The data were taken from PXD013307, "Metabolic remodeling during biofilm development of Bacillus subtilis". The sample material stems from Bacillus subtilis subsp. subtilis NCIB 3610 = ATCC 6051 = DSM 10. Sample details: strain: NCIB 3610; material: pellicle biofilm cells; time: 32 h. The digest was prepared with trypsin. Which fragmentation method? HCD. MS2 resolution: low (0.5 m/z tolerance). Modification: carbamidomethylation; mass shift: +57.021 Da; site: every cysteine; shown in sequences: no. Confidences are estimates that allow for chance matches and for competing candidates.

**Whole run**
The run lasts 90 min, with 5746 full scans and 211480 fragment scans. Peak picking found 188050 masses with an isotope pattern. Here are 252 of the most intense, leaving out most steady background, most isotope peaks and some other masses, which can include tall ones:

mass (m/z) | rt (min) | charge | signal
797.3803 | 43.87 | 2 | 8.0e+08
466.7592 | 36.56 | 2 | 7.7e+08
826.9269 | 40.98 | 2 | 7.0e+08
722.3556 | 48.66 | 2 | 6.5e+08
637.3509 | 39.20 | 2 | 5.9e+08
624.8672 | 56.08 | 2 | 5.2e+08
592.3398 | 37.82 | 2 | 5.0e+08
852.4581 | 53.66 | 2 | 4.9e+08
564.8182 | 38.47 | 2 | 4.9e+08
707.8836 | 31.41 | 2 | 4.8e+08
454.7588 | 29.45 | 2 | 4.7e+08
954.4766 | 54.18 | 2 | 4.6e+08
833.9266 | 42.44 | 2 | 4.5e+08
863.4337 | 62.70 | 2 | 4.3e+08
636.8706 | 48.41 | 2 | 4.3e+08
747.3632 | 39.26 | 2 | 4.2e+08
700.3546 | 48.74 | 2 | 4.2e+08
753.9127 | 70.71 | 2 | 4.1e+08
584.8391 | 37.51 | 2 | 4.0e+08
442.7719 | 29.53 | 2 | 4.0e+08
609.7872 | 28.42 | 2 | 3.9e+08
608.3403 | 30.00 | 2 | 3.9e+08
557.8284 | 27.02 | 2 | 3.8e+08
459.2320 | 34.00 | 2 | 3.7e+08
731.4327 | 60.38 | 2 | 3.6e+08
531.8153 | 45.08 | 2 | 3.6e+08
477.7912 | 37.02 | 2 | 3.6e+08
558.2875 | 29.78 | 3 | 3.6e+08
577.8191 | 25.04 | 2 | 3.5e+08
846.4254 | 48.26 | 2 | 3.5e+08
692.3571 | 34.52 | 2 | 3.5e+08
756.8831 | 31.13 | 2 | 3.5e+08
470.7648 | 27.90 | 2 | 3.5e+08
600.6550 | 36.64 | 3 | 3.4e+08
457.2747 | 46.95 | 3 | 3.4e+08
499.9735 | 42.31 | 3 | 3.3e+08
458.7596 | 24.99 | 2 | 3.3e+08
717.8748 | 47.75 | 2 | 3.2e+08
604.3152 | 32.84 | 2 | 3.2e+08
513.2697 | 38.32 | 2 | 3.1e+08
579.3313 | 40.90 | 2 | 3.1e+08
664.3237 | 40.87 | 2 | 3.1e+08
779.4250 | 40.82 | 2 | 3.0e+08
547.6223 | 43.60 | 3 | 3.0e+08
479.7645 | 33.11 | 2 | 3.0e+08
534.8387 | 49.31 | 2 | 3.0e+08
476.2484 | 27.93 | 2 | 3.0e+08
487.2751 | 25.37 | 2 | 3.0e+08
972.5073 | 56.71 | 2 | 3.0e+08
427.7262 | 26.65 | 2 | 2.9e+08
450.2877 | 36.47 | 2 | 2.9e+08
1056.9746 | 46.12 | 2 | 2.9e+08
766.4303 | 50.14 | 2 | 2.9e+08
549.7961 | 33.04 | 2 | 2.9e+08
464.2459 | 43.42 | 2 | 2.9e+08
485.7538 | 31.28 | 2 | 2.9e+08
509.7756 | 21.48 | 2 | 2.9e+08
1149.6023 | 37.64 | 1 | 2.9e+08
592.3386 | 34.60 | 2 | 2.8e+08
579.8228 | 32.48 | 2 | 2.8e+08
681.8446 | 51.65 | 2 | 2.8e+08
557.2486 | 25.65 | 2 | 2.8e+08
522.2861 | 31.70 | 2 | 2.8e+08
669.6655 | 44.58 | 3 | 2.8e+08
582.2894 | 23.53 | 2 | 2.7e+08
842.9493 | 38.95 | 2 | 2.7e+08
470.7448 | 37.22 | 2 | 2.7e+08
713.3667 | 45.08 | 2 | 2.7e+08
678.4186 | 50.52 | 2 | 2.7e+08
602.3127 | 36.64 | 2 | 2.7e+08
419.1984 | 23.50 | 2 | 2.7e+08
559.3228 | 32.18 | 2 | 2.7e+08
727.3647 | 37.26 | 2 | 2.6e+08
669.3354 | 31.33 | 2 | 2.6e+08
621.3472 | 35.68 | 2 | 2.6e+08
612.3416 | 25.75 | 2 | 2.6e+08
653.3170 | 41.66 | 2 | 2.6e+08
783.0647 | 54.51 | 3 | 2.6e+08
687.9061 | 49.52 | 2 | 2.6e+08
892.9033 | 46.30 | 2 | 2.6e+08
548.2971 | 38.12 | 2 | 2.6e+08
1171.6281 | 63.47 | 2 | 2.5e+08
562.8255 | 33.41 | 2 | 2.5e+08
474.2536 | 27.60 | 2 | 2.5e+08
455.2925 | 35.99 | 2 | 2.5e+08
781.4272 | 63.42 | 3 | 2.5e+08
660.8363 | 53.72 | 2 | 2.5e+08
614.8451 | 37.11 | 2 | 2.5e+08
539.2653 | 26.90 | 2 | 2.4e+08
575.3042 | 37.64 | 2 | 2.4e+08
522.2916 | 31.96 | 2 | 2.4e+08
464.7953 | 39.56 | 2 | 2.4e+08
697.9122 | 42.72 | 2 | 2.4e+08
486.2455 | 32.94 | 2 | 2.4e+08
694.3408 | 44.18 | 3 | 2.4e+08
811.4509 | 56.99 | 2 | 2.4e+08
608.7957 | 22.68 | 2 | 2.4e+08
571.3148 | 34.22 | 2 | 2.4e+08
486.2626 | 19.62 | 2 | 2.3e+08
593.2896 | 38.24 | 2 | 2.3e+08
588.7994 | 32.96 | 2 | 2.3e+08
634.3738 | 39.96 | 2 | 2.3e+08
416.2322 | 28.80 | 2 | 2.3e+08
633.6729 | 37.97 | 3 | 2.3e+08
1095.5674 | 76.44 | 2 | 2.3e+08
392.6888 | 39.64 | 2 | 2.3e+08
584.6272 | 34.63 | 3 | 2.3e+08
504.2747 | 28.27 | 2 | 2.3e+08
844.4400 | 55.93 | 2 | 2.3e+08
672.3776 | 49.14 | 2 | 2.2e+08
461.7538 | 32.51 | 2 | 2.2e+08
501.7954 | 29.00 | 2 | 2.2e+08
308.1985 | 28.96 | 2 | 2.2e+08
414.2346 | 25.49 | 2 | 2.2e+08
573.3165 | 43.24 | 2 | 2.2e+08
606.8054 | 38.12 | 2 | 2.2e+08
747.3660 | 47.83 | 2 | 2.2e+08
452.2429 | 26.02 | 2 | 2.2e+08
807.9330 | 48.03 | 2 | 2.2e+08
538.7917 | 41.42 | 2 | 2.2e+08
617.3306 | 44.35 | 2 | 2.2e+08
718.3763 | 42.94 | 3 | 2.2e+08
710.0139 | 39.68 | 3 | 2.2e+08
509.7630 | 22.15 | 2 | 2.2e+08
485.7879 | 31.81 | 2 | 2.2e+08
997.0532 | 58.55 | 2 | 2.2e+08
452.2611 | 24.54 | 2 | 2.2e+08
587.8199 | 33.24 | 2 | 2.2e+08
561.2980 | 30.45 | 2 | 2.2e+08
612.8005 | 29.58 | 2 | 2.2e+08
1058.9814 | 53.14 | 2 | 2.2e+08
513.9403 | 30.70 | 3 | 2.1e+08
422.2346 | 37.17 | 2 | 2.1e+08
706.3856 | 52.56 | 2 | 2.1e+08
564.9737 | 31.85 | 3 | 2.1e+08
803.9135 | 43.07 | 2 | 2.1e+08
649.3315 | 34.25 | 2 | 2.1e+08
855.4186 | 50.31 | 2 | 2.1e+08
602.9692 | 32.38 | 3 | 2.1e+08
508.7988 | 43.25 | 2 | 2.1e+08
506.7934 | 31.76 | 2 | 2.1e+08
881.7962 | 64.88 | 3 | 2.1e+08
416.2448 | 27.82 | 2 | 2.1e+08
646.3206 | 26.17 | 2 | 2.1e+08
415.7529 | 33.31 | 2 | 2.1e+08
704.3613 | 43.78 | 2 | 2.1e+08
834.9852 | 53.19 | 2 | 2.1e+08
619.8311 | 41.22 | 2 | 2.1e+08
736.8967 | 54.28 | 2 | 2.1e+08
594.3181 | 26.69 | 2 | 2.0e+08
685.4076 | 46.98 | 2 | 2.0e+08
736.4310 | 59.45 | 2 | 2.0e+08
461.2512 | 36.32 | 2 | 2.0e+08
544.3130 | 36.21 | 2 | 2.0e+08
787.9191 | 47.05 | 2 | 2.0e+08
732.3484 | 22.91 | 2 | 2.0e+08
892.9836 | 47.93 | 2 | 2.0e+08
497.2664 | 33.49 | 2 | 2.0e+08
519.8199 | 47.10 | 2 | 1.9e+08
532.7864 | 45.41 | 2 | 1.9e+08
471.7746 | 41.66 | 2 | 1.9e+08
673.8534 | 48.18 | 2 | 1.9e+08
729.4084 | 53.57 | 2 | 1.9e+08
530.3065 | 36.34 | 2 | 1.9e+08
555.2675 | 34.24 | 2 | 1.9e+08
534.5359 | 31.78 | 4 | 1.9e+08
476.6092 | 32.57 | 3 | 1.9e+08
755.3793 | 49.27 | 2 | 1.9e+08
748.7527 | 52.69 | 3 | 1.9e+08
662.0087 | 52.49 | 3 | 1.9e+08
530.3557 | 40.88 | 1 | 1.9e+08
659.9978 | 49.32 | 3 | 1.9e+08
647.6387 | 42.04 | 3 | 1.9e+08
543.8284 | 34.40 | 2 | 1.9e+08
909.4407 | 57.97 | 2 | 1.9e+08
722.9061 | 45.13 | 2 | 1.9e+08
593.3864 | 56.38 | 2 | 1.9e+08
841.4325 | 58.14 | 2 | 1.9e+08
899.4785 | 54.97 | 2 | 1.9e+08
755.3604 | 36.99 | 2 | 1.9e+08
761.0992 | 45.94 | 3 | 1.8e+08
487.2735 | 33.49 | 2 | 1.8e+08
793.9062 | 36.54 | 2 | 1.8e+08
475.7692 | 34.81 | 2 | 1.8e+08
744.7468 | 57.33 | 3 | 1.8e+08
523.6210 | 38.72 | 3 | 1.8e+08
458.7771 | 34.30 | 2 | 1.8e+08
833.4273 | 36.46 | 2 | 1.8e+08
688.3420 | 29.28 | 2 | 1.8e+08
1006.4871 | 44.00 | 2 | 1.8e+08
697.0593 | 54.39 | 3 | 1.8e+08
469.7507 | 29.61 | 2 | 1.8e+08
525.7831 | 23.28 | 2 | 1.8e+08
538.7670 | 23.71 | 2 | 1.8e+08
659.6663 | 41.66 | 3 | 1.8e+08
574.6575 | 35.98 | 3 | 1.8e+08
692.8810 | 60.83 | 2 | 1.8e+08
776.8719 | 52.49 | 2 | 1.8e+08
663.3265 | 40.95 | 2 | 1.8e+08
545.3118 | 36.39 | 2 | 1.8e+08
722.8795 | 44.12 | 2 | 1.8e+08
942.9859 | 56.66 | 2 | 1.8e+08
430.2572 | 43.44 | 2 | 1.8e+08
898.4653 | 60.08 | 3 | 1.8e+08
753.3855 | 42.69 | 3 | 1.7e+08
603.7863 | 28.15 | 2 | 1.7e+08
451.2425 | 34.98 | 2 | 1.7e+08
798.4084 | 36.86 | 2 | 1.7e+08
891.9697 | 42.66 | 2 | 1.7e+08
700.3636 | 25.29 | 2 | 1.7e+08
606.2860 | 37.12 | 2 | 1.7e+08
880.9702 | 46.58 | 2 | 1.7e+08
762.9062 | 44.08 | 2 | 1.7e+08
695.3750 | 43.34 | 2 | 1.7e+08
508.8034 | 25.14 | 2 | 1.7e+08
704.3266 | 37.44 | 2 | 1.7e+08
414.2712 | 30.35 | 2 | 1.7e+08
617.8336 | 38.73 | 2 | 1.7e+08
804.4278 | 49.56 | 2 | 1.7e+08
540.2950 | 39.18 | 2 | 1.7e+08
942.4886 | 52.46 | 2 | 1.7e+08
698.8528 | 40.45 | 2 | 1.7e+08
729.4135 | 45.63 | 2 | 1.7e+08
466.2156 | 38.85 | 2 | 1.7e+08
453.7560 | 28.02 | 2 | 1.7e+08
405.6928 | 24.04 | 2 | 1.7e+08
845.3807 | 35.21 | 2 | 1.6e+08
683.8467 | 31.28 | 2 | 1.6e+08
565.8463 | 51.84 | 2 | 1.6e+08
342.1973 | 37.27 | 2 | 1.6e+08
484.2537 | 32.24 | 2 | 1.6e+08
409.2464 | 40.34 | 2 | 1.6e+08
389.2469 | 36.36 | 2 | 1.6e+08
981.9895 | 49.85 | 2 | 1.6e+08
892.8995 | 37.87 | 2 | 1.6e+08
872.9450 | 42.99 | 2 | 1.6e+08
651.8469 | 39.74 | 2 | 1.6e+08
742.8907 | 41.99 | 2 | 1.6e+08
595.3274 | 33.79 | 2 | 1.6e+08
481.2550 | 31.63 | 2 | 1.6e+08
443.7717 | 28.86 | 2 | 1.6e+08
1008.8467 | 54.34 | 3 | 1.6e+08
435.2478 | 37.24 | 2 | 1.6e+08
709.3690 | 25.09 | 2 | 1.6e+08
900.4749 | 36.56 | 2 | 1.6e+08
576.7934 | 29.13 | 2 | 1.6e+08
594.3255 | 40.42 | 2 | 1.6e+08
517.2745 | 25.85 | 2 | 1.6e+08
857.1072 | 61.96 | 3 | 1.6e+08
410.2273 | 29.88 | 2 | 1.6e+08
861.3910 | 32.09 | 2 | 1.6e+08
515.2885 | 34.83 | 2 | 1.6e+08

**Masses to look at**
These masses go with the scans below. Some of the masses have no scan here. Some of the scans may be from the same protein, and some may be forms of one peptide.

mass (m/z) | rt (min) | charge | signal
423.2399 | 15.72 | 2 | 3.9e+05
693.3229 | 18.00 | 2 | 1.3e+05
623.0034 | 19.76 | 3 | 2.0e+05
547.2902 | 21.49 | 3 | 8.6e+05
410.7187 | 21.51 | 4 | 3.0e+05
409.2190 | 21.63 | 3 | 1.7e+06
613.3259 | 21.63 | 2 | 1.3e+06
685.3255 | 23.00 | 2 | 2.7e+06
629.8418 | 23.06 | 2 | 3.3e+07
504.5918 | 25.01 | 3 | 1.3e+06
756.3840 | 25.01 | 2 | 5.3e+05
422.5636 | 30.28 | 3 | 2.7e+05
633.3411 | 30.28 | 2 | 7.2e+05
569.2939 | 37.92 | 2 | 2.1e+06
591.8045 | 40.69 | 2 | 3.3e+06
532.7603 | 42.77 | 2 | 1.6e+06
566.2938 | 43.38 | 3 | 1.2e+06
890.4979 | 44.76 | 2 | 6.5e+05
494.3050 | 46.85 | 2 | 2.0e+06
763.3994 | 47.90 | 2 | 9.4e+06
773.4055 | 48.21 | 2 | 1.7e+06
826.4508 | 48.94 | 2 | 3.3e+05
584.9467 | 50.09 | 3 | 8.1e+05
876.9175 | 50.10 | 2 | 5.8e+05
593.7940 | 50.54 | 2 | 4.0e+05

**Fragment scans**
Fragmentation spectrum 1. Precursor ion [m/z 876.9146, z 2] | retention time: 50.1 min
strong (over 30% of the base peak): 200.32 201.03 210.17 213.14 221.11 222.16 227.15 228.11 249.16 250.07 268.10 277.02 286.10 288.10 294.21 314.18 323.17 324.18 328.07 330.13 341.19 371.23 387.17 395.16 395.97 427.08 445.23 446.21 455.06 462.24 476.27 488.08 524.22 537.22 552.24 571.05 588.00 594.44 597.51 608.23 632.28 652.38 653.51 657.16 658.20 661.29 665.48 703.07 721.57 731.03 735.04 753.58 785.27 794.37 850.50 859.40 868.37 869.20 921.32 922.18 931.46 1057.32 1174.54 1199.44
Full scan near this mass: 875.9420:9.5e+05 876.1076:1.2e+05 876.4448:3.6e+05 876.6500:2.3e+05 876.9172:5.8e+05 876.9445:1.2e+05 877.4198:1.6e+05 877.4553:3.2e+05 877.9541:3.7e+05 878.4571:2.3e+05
Identified fragments:
- 249.16: b2
- 221.11: a2
- 294.21: y2
- 868.37: prec-H2O(2+)
- 395.16: y3
- 653.51: y5
- 524.22: y4
ID: [Gln->pyro-Glu]-QHPELDHLFEETFK, very high, 99%

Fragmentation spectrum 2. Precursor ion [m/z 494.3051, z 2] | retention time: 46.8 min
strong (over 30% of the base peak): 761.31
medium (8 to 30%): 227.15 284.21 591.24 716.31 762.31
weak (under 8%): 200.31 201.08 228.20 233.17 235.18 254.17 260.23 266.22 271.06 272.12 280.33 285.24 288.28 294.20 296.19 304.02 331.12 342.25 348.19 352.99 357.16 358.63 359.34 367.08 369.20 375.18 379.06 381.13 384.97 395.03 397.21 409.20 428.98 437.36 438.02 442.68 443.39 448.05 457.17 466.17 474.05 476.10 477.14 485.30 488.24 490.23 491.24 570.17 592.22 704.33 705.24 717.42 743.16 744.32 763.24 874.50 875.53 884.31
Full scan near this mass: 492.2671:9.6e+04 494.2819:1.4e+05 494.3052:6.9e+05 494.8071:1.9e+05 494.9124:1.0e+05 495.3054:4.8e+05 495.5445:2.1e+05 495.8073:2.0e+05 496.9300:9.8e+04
Identified fragments:
- 761.31: y7
- 762.31: y7 13C
- 591.24: y5
- 227.15: b2
- 284.21: b3
- 592.22: y5 13C
- 874.50: y8
- 704.33: y6
- 490.23: y4
- 369.20: a4
- 381.13: y7(2+)
- 359.34: y3
- 342.25: y3-NH3
- 485.30: prec-H2O(2+)
- 875.53: y8 13C
- 491.24: y4 13C
- 288.28: y2
- 705.24: y6 13C
ID: LIGITMAIR, low, 50%; alternatively LIGITMALR, low, 50%
The sequence fits with Ile and with Leu.

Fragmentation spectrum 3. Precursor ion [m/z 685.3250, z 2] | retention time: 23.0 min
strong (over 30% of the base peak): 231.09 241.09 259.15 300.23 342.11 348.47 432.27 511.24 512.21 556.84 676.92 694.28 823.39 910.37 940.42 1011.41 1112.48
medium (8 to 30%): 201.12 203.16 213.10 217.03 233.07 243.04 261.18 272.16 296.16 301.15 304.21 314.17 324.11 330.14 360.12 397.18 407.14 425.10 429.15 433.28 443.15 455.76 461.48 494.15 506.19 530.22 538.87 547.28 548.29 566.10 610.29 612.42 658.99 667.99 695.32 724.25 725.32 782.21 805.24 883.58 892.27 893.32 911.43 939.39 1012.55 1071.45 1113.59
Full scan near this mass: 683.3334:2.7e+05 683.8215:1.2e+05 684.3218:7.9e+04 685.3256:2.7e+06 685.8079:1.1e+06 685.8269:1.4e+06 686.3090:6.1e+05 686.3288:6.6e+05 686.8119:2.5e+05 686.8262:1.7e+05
Identified fragments:
- 348.47: y3
- 300.23: b3
- 511.24: y4
- 261.18: y2
- 724.25: y6
- 939.39: y8
- 330.14: y3-H2O
- 610.29: y5
- 272.16: a3
ID: VAEMSQNVYSNK, high, 90%

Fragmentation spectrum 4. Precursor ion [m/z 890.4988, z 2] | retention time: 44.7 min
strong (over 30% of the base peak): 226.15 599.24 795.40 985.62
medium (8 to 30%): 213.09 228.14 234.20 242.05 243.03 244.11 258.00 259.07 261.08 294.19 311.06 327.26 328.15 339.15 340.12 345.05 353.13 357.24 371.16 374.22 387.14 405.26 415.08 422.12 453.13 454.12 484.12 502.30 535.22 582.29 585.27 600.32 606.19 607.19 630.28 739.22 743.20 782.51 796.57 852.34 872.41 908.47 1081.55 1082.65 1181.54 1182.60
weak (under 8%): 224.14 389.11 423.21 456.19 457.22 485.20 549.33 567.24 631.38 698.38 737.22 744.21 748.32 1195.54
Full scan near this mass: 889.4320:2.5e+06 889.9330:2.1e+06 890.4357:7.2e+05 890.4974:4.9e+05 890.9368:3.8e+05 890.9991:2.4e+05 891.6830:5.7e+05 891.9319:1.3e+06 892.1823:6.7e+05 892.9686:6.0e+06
Identified fragments:
- 599.24: y5
- 795.40: y7
- 985.62: b9
- 1181.54: b11
- 582.29: y5-NH3
- 374.22: y3
- 261.08: y2
- 872.41: b8
- 1082.65: b10
- 502.30: y4
- 600.32: y5 13C
- 630.28: b6
- 371.16: b3
- 796.57: y7 13C
- 1182.60: b11 13C
- 242.05: b2
- 244.11: y2-NH3
- 353.13: b3-H2O
- 908.47: y8
- 698.38: y6
- 224.14: b2-H2O
- 631.38: b6 13C
ID: KLEGSDIEIPVPQLNK, very high, 99%

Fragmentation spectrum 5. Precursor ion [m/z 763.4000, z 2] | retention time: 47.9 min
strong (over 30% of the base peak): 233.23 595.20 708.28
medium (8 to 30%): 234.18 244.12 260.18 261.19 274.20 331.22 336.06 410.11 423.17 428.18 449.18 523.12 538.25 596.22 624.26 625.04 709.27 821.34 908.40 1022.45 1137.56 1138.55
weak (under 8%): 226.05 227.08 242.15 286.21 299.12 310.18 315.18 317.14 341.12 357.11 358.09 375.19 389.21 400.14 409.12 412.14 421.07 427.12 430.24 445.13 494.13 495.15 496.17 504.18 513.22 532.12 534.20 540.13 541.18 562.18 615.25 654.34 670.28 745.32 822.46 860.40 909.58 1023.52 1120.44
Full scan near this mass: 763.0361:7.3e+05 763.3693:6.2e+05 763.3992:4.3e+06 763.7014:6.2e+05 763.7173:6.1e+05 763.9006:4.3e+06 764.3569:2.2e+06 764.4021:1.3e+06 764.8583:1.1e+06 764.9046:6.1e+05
Identified fragments:
- 233.23: a2
- 595.20: y5
- 708.28: y6
- 1137.56: y10
- 261.19: b2
- 423.17: y3
- 1022.45: y9
- 908.40: y8
- 624.26: y11-H2O(2+)
- 821.34: y7
- 1138.55: y10 13C
- 260.18: y2
- 538.25: y4
- 596.22: y5 13C
- 709.27: y6 13C
- 389.21: b3
- 242.15: y2-H2O
- 1023.52: y9 13C
- 504.18: b4
- 909.58: y8 13C
- 822.46: y7 13C
- 1120.44: y10-NH3
ID: FIQDNSIIGDYIK, very high, 99%

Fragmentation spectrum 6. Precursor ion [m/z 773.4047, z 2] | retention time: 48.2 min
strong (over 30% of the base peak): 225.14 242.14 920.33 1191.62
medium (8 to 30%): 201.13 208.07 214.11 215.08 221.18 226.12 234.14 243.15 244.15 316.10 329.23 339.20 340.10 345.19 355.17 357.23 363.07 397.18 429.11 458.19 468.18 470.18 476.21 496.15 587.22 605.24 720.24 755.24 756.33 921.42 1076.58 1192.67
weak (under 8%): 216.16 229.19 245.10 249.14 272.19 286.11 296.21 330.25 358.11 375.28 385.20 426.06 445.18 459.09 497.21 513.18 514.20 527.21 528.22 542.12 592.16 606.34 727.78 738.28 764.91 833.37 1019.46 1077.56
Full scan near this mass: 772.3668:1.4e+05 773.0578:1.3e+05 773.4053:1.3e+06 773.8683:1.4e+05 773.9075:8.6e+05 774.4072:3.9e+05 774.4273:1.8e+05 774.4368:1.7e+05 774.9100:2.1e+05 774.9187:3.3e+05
Identified fragments:
- 242.14: b2
- 920.33: y8
- 225.14: b2-NH3
- 1191.62: y11
- 1076.58: y10
- 587.22: y5-H2O or y11-H2O(2+)
- 605.24: y5
- 234.14: y2
- 476.21: y4
- 720.24: y6
- 921.42: y8 13C
- 345.19: y3-H2O
- 363.07: y3
- 1192.67: y11 13C
- 458.19: y4-H2O
- 214.11: a2
- 355.17: b3
- 470.18: b4
- 1077.56: y10 13C
- 833.37: y7
- 527.21: b5
- 1019.46: y9
- 606.34: y5 13C
ID: LQLDGVSLDELESK, very high, 99%

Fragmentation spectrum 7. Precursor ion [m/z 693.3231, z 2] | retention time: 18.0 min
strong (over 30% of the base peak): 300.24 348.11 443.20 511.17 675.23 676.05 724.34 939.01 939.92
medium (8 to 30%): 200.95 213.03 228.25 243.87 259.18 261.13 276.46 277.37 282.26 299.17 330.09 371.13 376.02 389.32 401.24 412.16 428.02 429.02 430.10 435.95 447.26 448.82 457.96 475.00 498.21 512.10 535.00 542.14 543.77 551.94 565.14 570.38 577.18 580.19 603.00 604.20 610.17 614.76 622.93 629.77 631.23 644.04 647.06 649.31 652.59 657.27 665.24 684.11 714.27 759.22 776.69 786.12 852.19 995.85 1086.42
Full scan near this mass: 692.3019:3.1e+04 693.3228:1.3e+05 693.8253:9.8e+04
Relative to scan 3, the neutral mass is about 16.00 Da heavier. Shared peaks include that scan's b3, y2, y3, y4, y5 and y6.
Identified fragments:
- 511.17: y4
- 348.11: y3
- 300.24: b3
- 724.34: y6
- 447.26: b4
- 512.10: y4 13C
- 610.17: y5
- 261.13: y2
- 759.22: b7-NH3
- 1086.42: y9
- 543.77: y9(2+)
- 282.26: b3-H2O
ID: VAEM[Oxidation]SQNVYSNK, very high, 99%

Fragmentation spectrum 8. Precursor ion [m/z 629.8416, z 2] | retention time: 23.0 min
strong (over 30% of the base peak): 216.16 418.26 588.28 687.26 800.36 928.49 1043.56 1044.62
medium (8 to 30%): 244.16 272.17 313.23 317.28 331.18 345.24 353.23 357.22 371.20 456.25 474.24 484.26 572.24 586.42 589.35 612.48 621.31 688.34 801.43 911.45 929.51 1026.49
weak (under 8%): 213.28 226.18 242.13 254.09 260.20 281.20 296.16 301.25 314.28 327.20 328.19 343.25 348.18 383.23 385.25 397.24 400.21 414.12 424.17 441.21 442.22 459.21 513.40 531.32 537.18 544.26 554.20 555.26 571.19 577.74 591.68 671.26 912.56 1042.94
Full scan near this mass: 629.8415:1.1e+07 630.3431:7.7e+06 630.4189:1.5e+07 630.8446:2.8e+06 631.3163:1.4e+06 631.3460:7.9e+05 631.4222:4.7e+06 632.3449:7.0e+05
Identified fragments: -
ID: unidentified

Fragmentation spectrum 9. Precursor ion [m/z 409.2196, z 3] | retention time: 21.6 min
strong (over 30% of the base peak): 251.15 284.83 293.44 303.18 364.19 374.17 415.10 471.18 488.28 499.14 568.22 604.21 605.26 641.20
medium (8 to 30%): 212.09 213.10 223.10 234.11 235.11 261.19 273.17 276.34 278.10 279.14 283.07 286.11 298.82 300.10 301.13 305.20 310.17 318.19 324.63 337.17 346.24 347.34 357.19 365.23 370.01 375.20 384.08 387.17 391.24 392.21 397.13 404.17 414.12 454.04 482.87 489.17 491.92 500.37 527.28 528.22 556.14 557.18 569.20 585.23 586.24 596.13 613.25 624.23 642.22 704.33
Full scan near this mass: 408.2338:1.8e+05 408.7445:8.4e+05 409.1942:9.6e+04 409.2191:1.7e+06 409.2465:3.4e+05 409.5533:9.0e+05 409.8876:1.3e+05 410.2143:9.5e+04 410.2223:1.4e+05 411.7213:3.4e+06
Identified fragments:
- 374.17: y3
- 364.19: b3
- 293.44: y5(2+)
- 488.28: y4
- 641.20: b5
- 303.18: y2
- 642.22: b5 13C
- 527.28: b4
- 585.23: y5
- 375.20: y3 13C
- 286.11: y2-NH3
- 365.23: b3 13C
- 489.17: y4 13C
- 357.19: y3-NH3
ID: LLHYNPNAQR, very high, 99%

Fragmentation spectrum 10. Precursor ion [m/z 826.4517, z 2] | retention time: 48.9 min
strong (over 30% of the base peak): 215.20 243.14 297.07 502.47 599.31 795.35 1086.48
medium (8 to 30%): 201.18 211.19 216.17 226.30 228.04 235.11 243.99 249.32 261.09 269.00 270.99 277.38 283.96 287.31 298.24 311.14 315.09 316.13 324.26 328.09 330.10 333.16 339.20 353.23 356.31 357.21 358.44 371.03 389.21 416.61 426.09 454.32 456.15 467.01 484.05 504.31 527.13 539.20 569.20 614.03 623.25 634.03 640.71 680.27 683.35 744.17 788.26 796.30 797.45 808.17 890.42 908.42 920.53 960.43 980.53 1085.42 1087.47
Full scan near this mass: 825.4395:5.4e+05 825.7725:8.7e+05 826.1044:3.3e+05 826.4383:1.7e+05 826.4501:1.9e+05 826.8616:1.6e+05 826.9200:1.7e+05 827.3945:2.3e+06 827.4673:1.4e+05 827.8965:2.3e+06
Compared with scan 4, this peptide measures about 128.09 Da lighter. Recurring here: scan 4's y2, y4, y5, y7 and y8. Shifted by that mass: scan 4's b3 to 243.14 (b2 here), b8 to 744.17 (b7 here).
Identified fragments:
- 599.31: y5
- 795.35: y7
- 243.14: b2
- 215.20: a2
- 502.47: y4
- 261.09: y2
- 357.21: y3-NH3
- 796.30: y7 13C
- 356.31: y3-H2O
- 908.42: y8
- 744.17: b7
ID: LEGSDIEIPVPQLNK, high, 90%

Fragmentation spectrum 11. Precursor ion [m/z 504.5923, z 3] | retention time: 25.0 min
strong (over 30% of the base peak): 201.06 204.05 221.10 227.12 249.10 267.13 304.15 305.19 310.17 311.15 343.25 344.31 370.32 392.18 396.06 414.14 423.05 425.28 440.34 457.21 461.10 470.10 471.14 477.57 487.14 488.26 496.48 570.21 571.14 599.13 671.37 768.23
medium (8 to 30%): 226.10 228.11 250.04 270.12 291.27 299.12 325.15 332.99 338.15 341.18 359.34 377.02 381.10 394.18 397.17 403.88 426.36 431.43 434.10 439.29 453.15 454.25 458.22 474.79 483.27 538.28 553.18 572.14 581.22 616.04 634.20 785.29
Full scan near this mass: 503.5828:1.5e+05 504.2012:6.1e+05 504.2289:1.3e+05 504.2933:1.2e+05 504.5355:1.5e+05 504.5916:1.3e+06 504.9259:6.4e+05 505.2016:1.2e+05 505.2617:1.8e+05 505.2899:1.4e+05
Identified fragments:
- 343.25: y3
- 267.13: b2
- 249.10: b2-H2O
- 457.21: y4
- 570.21: y5
- 671.37: y6
- 414.14: b3
- 599.13: b5
- 581.22: b5-H2O
- 453.15: b4-H2O
- 325.15: y3-H2O
- 458.22: y4 13C
ID: EHFGQQNTINPVK, very high, 99%

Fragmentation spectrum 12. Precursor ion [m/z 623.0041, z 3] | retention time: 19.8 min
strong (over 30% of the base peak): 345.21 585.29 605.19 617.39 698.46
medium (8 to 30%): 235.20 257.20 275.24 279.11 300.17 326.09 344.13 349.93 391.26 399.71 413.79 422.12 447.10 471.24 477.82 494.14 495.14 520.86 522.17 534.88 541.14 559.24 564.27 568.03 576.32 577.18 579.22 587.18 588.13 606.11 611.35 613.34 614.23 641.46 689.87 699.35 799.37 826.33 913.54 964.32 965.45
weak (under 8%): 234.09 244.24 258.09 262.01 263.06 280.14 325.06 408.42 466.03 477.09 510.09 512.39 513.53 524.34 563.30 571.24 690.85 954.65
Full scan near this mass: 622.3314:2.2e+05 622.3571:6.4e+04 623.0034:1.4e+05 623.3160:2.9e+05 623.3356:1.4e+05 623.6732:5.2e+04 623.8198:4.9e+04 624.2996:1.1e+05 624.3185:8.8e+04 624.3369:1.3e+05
Identified fragments:
- 698.46: y6
- 585.29: y5 or b10(2+)
- 617.39: prec-H2O(3+)
- 494.14: b4
- 413.79: b7(2+)
- 576.32: b10-H2O(2+) or y10-H2O(2+)
- 275.24: y2
- 614.23: y11(2+)
- 477.82: b8(2+)
- 534.88: b9(2+)
- 699.35: y6 13C
- 471.24: y4
- 641.46: b5
- 913.54: y8
- 349.93: b6(2+) or y6(2+)
- 826.33: b7
- 799.37: y7
- 257.20: y2-H2O
- 495.14: b4 13C
- 512.39: y9-H2O(2+)
- 954.65: b8
ID: AREHFGQQNTINPVKK, very high, 99%

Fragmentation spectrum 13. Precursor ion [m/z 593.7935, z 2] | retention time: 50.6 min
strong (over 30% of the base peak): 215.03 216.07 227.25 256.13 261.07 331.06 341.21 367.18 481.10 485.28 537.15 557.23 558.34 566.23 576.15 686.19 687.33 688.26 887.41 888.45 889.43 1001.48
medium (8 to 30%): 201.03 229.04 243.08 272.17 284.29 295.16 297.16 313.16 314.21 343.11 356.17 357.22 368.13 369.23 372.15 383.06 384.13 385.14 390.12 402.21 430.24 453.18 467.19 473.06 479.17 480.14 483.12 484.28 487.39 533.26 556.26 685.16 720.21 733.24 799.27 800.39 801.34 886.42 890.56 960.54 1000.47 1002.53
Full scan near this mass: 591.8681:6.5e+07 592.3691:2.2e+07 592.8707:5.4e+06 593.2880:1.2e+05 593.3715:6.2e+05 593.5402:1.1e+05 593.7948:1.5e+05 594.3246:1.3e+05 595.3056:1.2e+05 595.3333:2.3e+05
Identified fragments:
- 537.15: y4 or b4
- 261.07: y2
- 215.03: a2
- 372.15: b3-H2O or y3-H2O
- 390.12: y3 or b3
- 243.08: b2
ID: ELFM[Oxidation]LFENK, high, 90%

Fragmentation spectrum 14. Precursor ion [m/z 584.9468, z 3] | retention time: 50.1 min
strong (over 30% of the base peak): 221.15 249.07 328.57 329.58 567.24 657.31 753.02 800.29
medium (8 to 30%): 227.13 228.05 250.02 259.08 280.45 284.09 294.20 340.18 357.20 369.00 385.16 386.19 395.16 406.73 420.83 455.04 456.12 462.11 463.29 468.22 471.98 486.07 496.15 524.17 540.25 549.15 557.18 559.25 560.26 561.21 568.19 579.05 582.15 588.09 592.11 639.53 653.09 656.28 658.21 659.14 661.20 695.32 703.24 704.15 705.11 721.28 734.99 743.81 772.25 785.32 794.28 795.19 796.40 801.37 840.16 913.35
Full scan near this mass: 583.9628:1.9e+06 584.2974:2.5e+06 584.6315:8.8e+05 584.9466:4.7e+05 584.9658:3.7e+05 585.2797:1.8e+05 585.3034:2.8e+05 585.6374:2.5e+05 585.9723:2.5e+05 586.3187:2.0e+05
Same neutral mass as scan 1, at another charge and at about the same time. The peaks in common include scan 1's b2, y2, y3, y4 and y5.
Identified fragments:
- 753.02: y12(2+)
- 249.07: b2
- 221.15: a2
- 800.29: y6
- 420.83: b7(2+)
- 703.24: b6
- 653.09: y5
- 801.37: y6 13C
- 294.20: y2
- 840.16: b7
- 704.15: b6 13C
- 395.16: y3
- 579.05: prec-H2O(3+)
- 913.35: y7
- 524.17: y4
- 588.09: b5
ID: [Gln->pyro-Glu]-QHPELDHLFEETFK, very high, 99%

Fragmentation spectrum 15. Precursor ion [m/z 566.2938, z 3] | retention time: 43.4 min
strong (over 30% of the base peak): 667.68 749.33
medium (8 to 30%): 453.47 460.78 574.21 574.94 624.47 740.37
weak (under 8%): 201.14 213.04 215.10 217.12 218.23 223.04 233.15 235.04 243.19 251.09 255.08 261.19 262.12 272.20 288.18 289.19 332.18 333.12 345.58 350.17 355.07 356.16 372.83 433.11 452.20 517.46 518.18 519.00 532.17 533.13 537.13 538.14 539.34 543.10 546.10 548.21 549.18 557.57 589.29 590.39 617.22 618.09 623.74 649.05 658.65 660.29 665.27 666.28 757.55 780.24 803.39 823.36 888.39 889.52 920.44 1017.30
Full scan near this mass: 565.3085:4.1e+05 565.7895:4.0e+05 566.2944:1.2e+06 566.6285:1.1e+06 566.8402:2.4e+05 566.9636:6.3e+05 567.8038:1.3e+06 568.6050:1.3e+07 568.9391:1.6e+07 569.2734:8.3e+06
Identified fragments:
- 749.33: y12(2+)
- 667.68: y11(2+)
- 740.37: y12-NH3(2+) or y12-H2O(2+)
- 453.47: y7(2+)
- 201.14: b2
- 272.20: y2
- 433.11: b4-H2O
ID: SLYSVLESERFNPR, very high, 98%

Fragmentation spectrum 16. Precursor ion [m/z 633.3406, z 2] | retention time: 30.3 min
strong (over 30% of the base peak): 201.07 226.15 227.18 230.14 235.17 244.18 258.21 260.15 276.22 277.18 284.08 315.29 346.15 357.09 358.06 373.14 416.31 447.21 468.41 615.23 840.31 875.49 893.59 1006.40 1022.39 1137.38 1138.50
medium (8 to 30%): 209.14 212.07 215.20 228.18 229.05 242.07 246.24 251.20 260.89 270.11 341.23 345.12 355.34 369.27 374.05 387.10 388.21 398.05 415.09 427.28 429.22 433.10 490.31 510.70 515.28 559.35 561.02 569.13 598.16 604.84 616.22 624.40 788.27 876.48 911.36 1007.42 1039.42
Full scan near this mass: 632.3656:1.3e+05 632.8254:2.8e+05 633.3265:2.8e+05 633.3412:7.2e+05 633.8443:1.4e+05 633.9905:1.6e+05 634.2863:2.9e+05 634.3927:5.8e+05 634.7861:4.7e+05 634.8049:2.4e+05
Identified fragments:
- 875.49: y8
- 260.15: y2
- 1022.39: y9
- 244.18: b2
- 373.14: y3
- 1137.38: y10
- 226.15: b2-H2O
- 1138.50: y10 13C
- 447.21: b8(2+)
- 1006.40: b9
- 624.40: prec-H2O(2+)
- 876.48: y8 13C
- 242.07: y2-H2O
- 788.27: y7
- 355.34: y3-H2O
- 559.35: y5
ID: KDFSTQADILK, very high, 99%

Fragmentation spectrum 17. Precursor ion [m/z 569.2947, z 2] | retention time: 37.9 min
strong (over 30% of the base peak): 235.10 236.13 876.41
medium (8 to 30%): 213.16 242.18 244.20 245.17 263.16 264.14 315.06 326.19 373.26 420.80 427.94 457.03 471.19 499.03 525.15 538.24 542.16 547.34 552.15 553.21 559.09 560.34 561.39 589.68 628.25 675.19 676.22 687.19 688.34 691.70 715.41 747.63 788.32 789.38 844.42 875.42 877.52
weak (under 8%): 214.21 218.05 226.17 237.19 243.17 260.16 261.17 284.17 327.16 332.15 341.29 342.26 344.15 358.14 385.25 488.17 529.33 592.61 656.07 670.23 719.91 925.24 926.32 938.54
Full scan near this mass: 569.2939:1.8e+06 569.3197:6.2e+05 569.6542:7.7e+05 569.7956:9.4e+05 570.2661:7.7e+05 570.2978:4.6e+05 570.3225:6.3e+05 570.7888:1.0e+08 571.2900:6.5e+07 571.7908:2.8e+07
Relative to scan 16, this peptide measures about 128.09 Da lighter. Shared peaks include scan 16's y2, y3, y5, y7 and y8.
Identified fragments:
- 235.10: a2
- 263.16: b2
- 875.42: y8
- 560.34: prec-H2O(2+)
- 559.09: y5
- 242.18: y2-H2O
- 788.32: y7
- 687.19: y6
- 373.26: y3
- 471.19: y4-NH3
- 260.16: y2
- 332.15: b3-H2O
- 670.23: y6-NH3
- 488.17: y4
- 344.15: y6(2+)
ID: DFSTQADILK, very high, 98%

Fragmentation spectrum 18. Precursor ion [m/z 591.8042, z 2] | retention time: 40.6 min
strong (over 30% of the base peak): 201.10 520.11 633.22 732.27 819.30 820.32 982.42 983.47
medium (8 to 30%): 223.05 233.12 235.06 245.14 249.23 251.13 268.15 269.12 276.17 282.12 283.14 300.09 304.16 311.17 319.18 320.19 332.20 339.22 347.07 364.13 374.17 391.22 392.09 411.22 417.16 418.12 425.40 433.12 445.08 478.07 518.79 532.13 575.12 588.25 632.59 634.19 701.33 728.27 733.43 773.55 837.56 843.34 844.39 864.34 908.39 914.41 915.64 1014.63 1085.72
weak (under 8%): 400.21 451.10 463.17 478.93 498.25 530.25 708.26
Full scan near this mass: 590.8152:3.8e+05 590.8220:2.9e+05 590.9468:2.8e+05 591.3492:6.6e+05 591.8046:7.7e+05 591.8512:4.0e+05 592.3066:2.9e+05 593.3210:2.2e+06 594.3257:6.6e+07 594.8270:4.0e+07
Identified fragments:
- 819.30: y7
- 633.22: y5
- 982.42: y8
- 732.27: y6
- 520.11: y4
- 201.10: b2
- 820.32: y7 13C
- 983.47: y8 13C
- 391.22: y3
- 433.12: b4-H2O
- 634.19: y5 13C
- 733.43: y6 13C
- 364.13: b3
- 392.09: y3 13C
- 532.13: b5-H2O
- 304.16: y2
- 451.10: b4
ID: SLYSVLESER, very high, 99%

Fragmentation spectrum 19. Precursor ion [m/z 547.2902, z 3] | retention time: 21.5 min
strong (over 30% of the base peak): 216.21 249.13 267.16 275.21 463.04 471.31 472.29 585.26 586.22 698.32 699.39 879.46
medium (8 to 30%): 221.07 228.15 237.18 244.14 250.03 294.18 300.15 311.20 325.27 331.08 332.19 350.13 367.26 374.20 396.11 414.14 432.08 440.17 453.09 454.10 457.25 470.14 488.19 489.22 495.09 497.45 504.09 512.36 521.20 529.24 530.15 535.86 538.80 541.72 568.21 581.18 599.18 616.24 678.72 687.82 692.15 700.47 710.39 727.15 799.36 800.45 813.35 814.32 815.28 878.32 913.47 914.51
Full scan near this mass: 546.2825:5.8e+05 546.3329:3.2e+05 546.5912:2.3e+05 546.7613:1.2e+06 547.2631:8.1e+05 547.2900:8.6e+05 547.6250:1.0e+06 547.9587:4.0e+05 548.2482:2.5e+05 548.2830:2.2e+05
Relative to scan 11, the neutral mass is about 128.09 Da heavier. Recurring here: scan 11's b2, b3 and b5. Moved by the same mass: that scan's y3 to 471.31 (y4 here), y5 to 698.32 (y6 here), y6 to 799.36 (y7 here).
Identified fragments:
- 471.31: y4
- 249.13: b2-H2O
- 585.26: y5 or b10(2+)
- 267.16: b2
- 275.21: y2
- 698.32: y6
- 472.29: y4 13C
- 396.11: b3-H2O
- 414.14: b3
- 599.18: b5
- 799.36: y7
- 581.18: b5-H2O
- 727.15: b6
- 457.25: y8(2+)
- 521.20: y9(2+)
- 913.47: y8
- 300.15: b5(2+)
- 374.20: y3
ID: EHFGQQNTINPVKK, very high, 99%

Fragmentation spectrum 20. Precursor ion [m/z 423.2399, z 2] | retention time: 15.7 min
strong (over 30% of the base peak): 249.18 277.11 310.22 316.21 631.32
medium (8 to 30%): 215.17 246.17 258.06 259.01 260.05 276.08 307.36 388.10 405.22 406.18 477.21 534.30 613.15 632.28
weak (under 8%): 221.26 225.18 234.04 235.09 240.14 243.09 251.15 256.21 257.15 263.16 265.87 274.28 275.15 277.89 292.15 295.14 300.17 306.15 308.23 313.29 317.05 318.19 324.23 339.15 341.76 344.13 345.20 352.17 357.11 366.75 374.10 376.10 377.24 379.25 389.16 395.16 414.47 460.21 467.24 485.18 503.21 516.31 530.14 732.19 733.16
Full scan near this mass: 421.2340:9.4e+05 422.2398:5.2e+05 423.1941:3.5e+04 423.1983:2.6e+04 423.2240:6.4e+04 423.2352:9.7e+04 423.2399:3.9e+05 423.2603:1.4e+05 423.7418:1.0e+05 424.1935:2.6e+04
Identified fragments:
- 316.21: y6(2+)
- 631.32: y6
- 215.17: b2
- 534.30: y5
- 632.28: y6 13C
- 258.06: y2-NH3
- 307.36: y6-H2O(2+)
- 477.21: y4
- 275.15: y2
- 257.15: y2-H2O
- 460.21: y4-NH3
- 516.31: y5-H2O
ID: ITPGTTQK, very high, 99%

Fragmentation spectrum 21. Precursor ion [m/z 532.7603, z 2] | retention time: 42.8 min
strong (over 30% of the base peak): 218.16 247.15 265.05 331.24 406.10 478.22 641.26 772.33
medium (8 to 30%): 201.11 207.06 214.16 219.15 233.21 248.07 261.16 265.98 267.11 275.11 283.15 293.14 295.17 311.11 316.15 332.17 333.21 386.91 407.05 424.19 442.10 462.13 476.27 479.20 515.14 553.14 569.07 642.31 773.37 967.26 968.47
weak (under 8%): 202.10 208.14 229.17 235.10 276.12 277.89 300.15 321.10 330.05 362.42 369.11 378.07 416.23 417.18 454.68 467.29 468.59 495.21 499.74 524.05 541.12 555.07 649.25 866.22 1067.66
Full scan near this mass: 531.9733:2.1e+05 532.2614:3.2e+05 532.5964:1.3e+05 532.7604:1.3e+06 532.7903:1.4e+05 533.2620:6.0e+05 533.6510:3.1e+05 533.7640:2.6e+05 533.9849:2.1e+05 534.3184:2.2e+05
Identified fragments:
- 641.26: y5
- 218.16: y2
- 478.22: y4
- 265.05: a2
- 772.33: y6
- 331.24: y3
- 406.10: b3-H2O
- 642.31: y5 13C
- 773.37: y6 13C
- 386.91: y6(2+)
- 479.20: y4 13C
- 293.14: b2
- 424.19: b3
- 275.11: b2-H2O
- 201.11: y2-NH3
- 407.05: b3-H2O 13C
- 321.10: y5(2+)
ID: EYMYFLAK, very high, 99%

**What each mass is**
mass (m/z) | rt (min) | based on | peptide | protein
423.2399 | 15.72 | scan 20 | ITPGTTQK | yopQ
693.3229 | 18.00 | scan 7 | VAEM[Oxidation]SQNVYSNK | yopQ
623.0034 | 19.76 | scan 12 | AREHFGQQNTINPVKK | yopQ
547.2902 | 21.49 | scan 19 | EHFGQQNTINPVKK | yopQ
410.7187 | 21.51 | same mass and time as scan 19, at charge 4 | EHFGQQNTINPVKK | yopQ
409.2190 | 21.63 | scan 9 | LLHYNPNAQR | yopQ
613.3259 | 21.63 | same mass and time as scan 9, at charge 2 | LLHYNPNAQR | yopQ
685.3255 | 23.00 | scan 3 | VAEMSQNVYSNK | yopQ
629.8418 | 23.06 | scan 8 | not assigned | -
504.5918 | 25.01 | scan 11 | EHFGQQNTINPVK | yopQ
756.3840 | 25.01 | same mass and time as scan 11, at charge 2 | EHFGQQNTINPVK | yopQ
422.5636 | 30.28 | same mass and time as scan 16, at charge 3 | KDFSTQADILK | yopQ
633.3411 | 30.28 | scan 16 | KDFSTQADILK | yopQ
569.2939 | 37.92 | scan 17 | DFSTQADILK | yopQ
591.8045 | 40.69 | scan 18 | SLYSVLESER | yopQ
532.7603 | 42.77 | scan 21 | EYMYFLAK | yopQ
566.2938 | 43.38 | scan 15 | SLYSVLESERFNPR | yopQ
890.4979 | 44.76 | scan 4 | KLEGSDIEIPVPQLNK | yopQ
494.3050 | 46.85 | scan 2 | LIGITMAIR (I or L uncertain) | yopQ
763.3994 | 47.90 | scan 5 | FIQDNSIIGDYIK | yopQ
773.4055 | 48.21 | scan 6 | LQLDGVSLDELESK | yopQ
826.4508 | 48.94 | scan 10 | LEGSDIEIPVPQLNK | yopQ
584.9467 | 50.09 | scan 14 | [Gln->pyro-Glu]-QHPELDHLFEETFK | yopQ
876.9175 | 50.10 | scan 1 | [Gln->pyro-Glu]-QHPELDHLFEETFK | yopQ
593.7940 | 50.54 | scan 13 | ELFM[Oxidation]LFENK | yopQ

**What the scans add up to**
- Scans 1, 2, 3, 4, 5, 6, 7, 9, 10, 11, 12, 13, 14, 15, 16, 17, 18, 19, 20 and 21: 18 peptides of SPbeta prophage-derived uncharacterized protein YopQ (yopQ, O34448). These scans cover residues 43-50, 65-86, 134-152, 158-173, 234-256, 267-282, 285-296, 300-312, 342-352 and 401-414 of its 460 residues.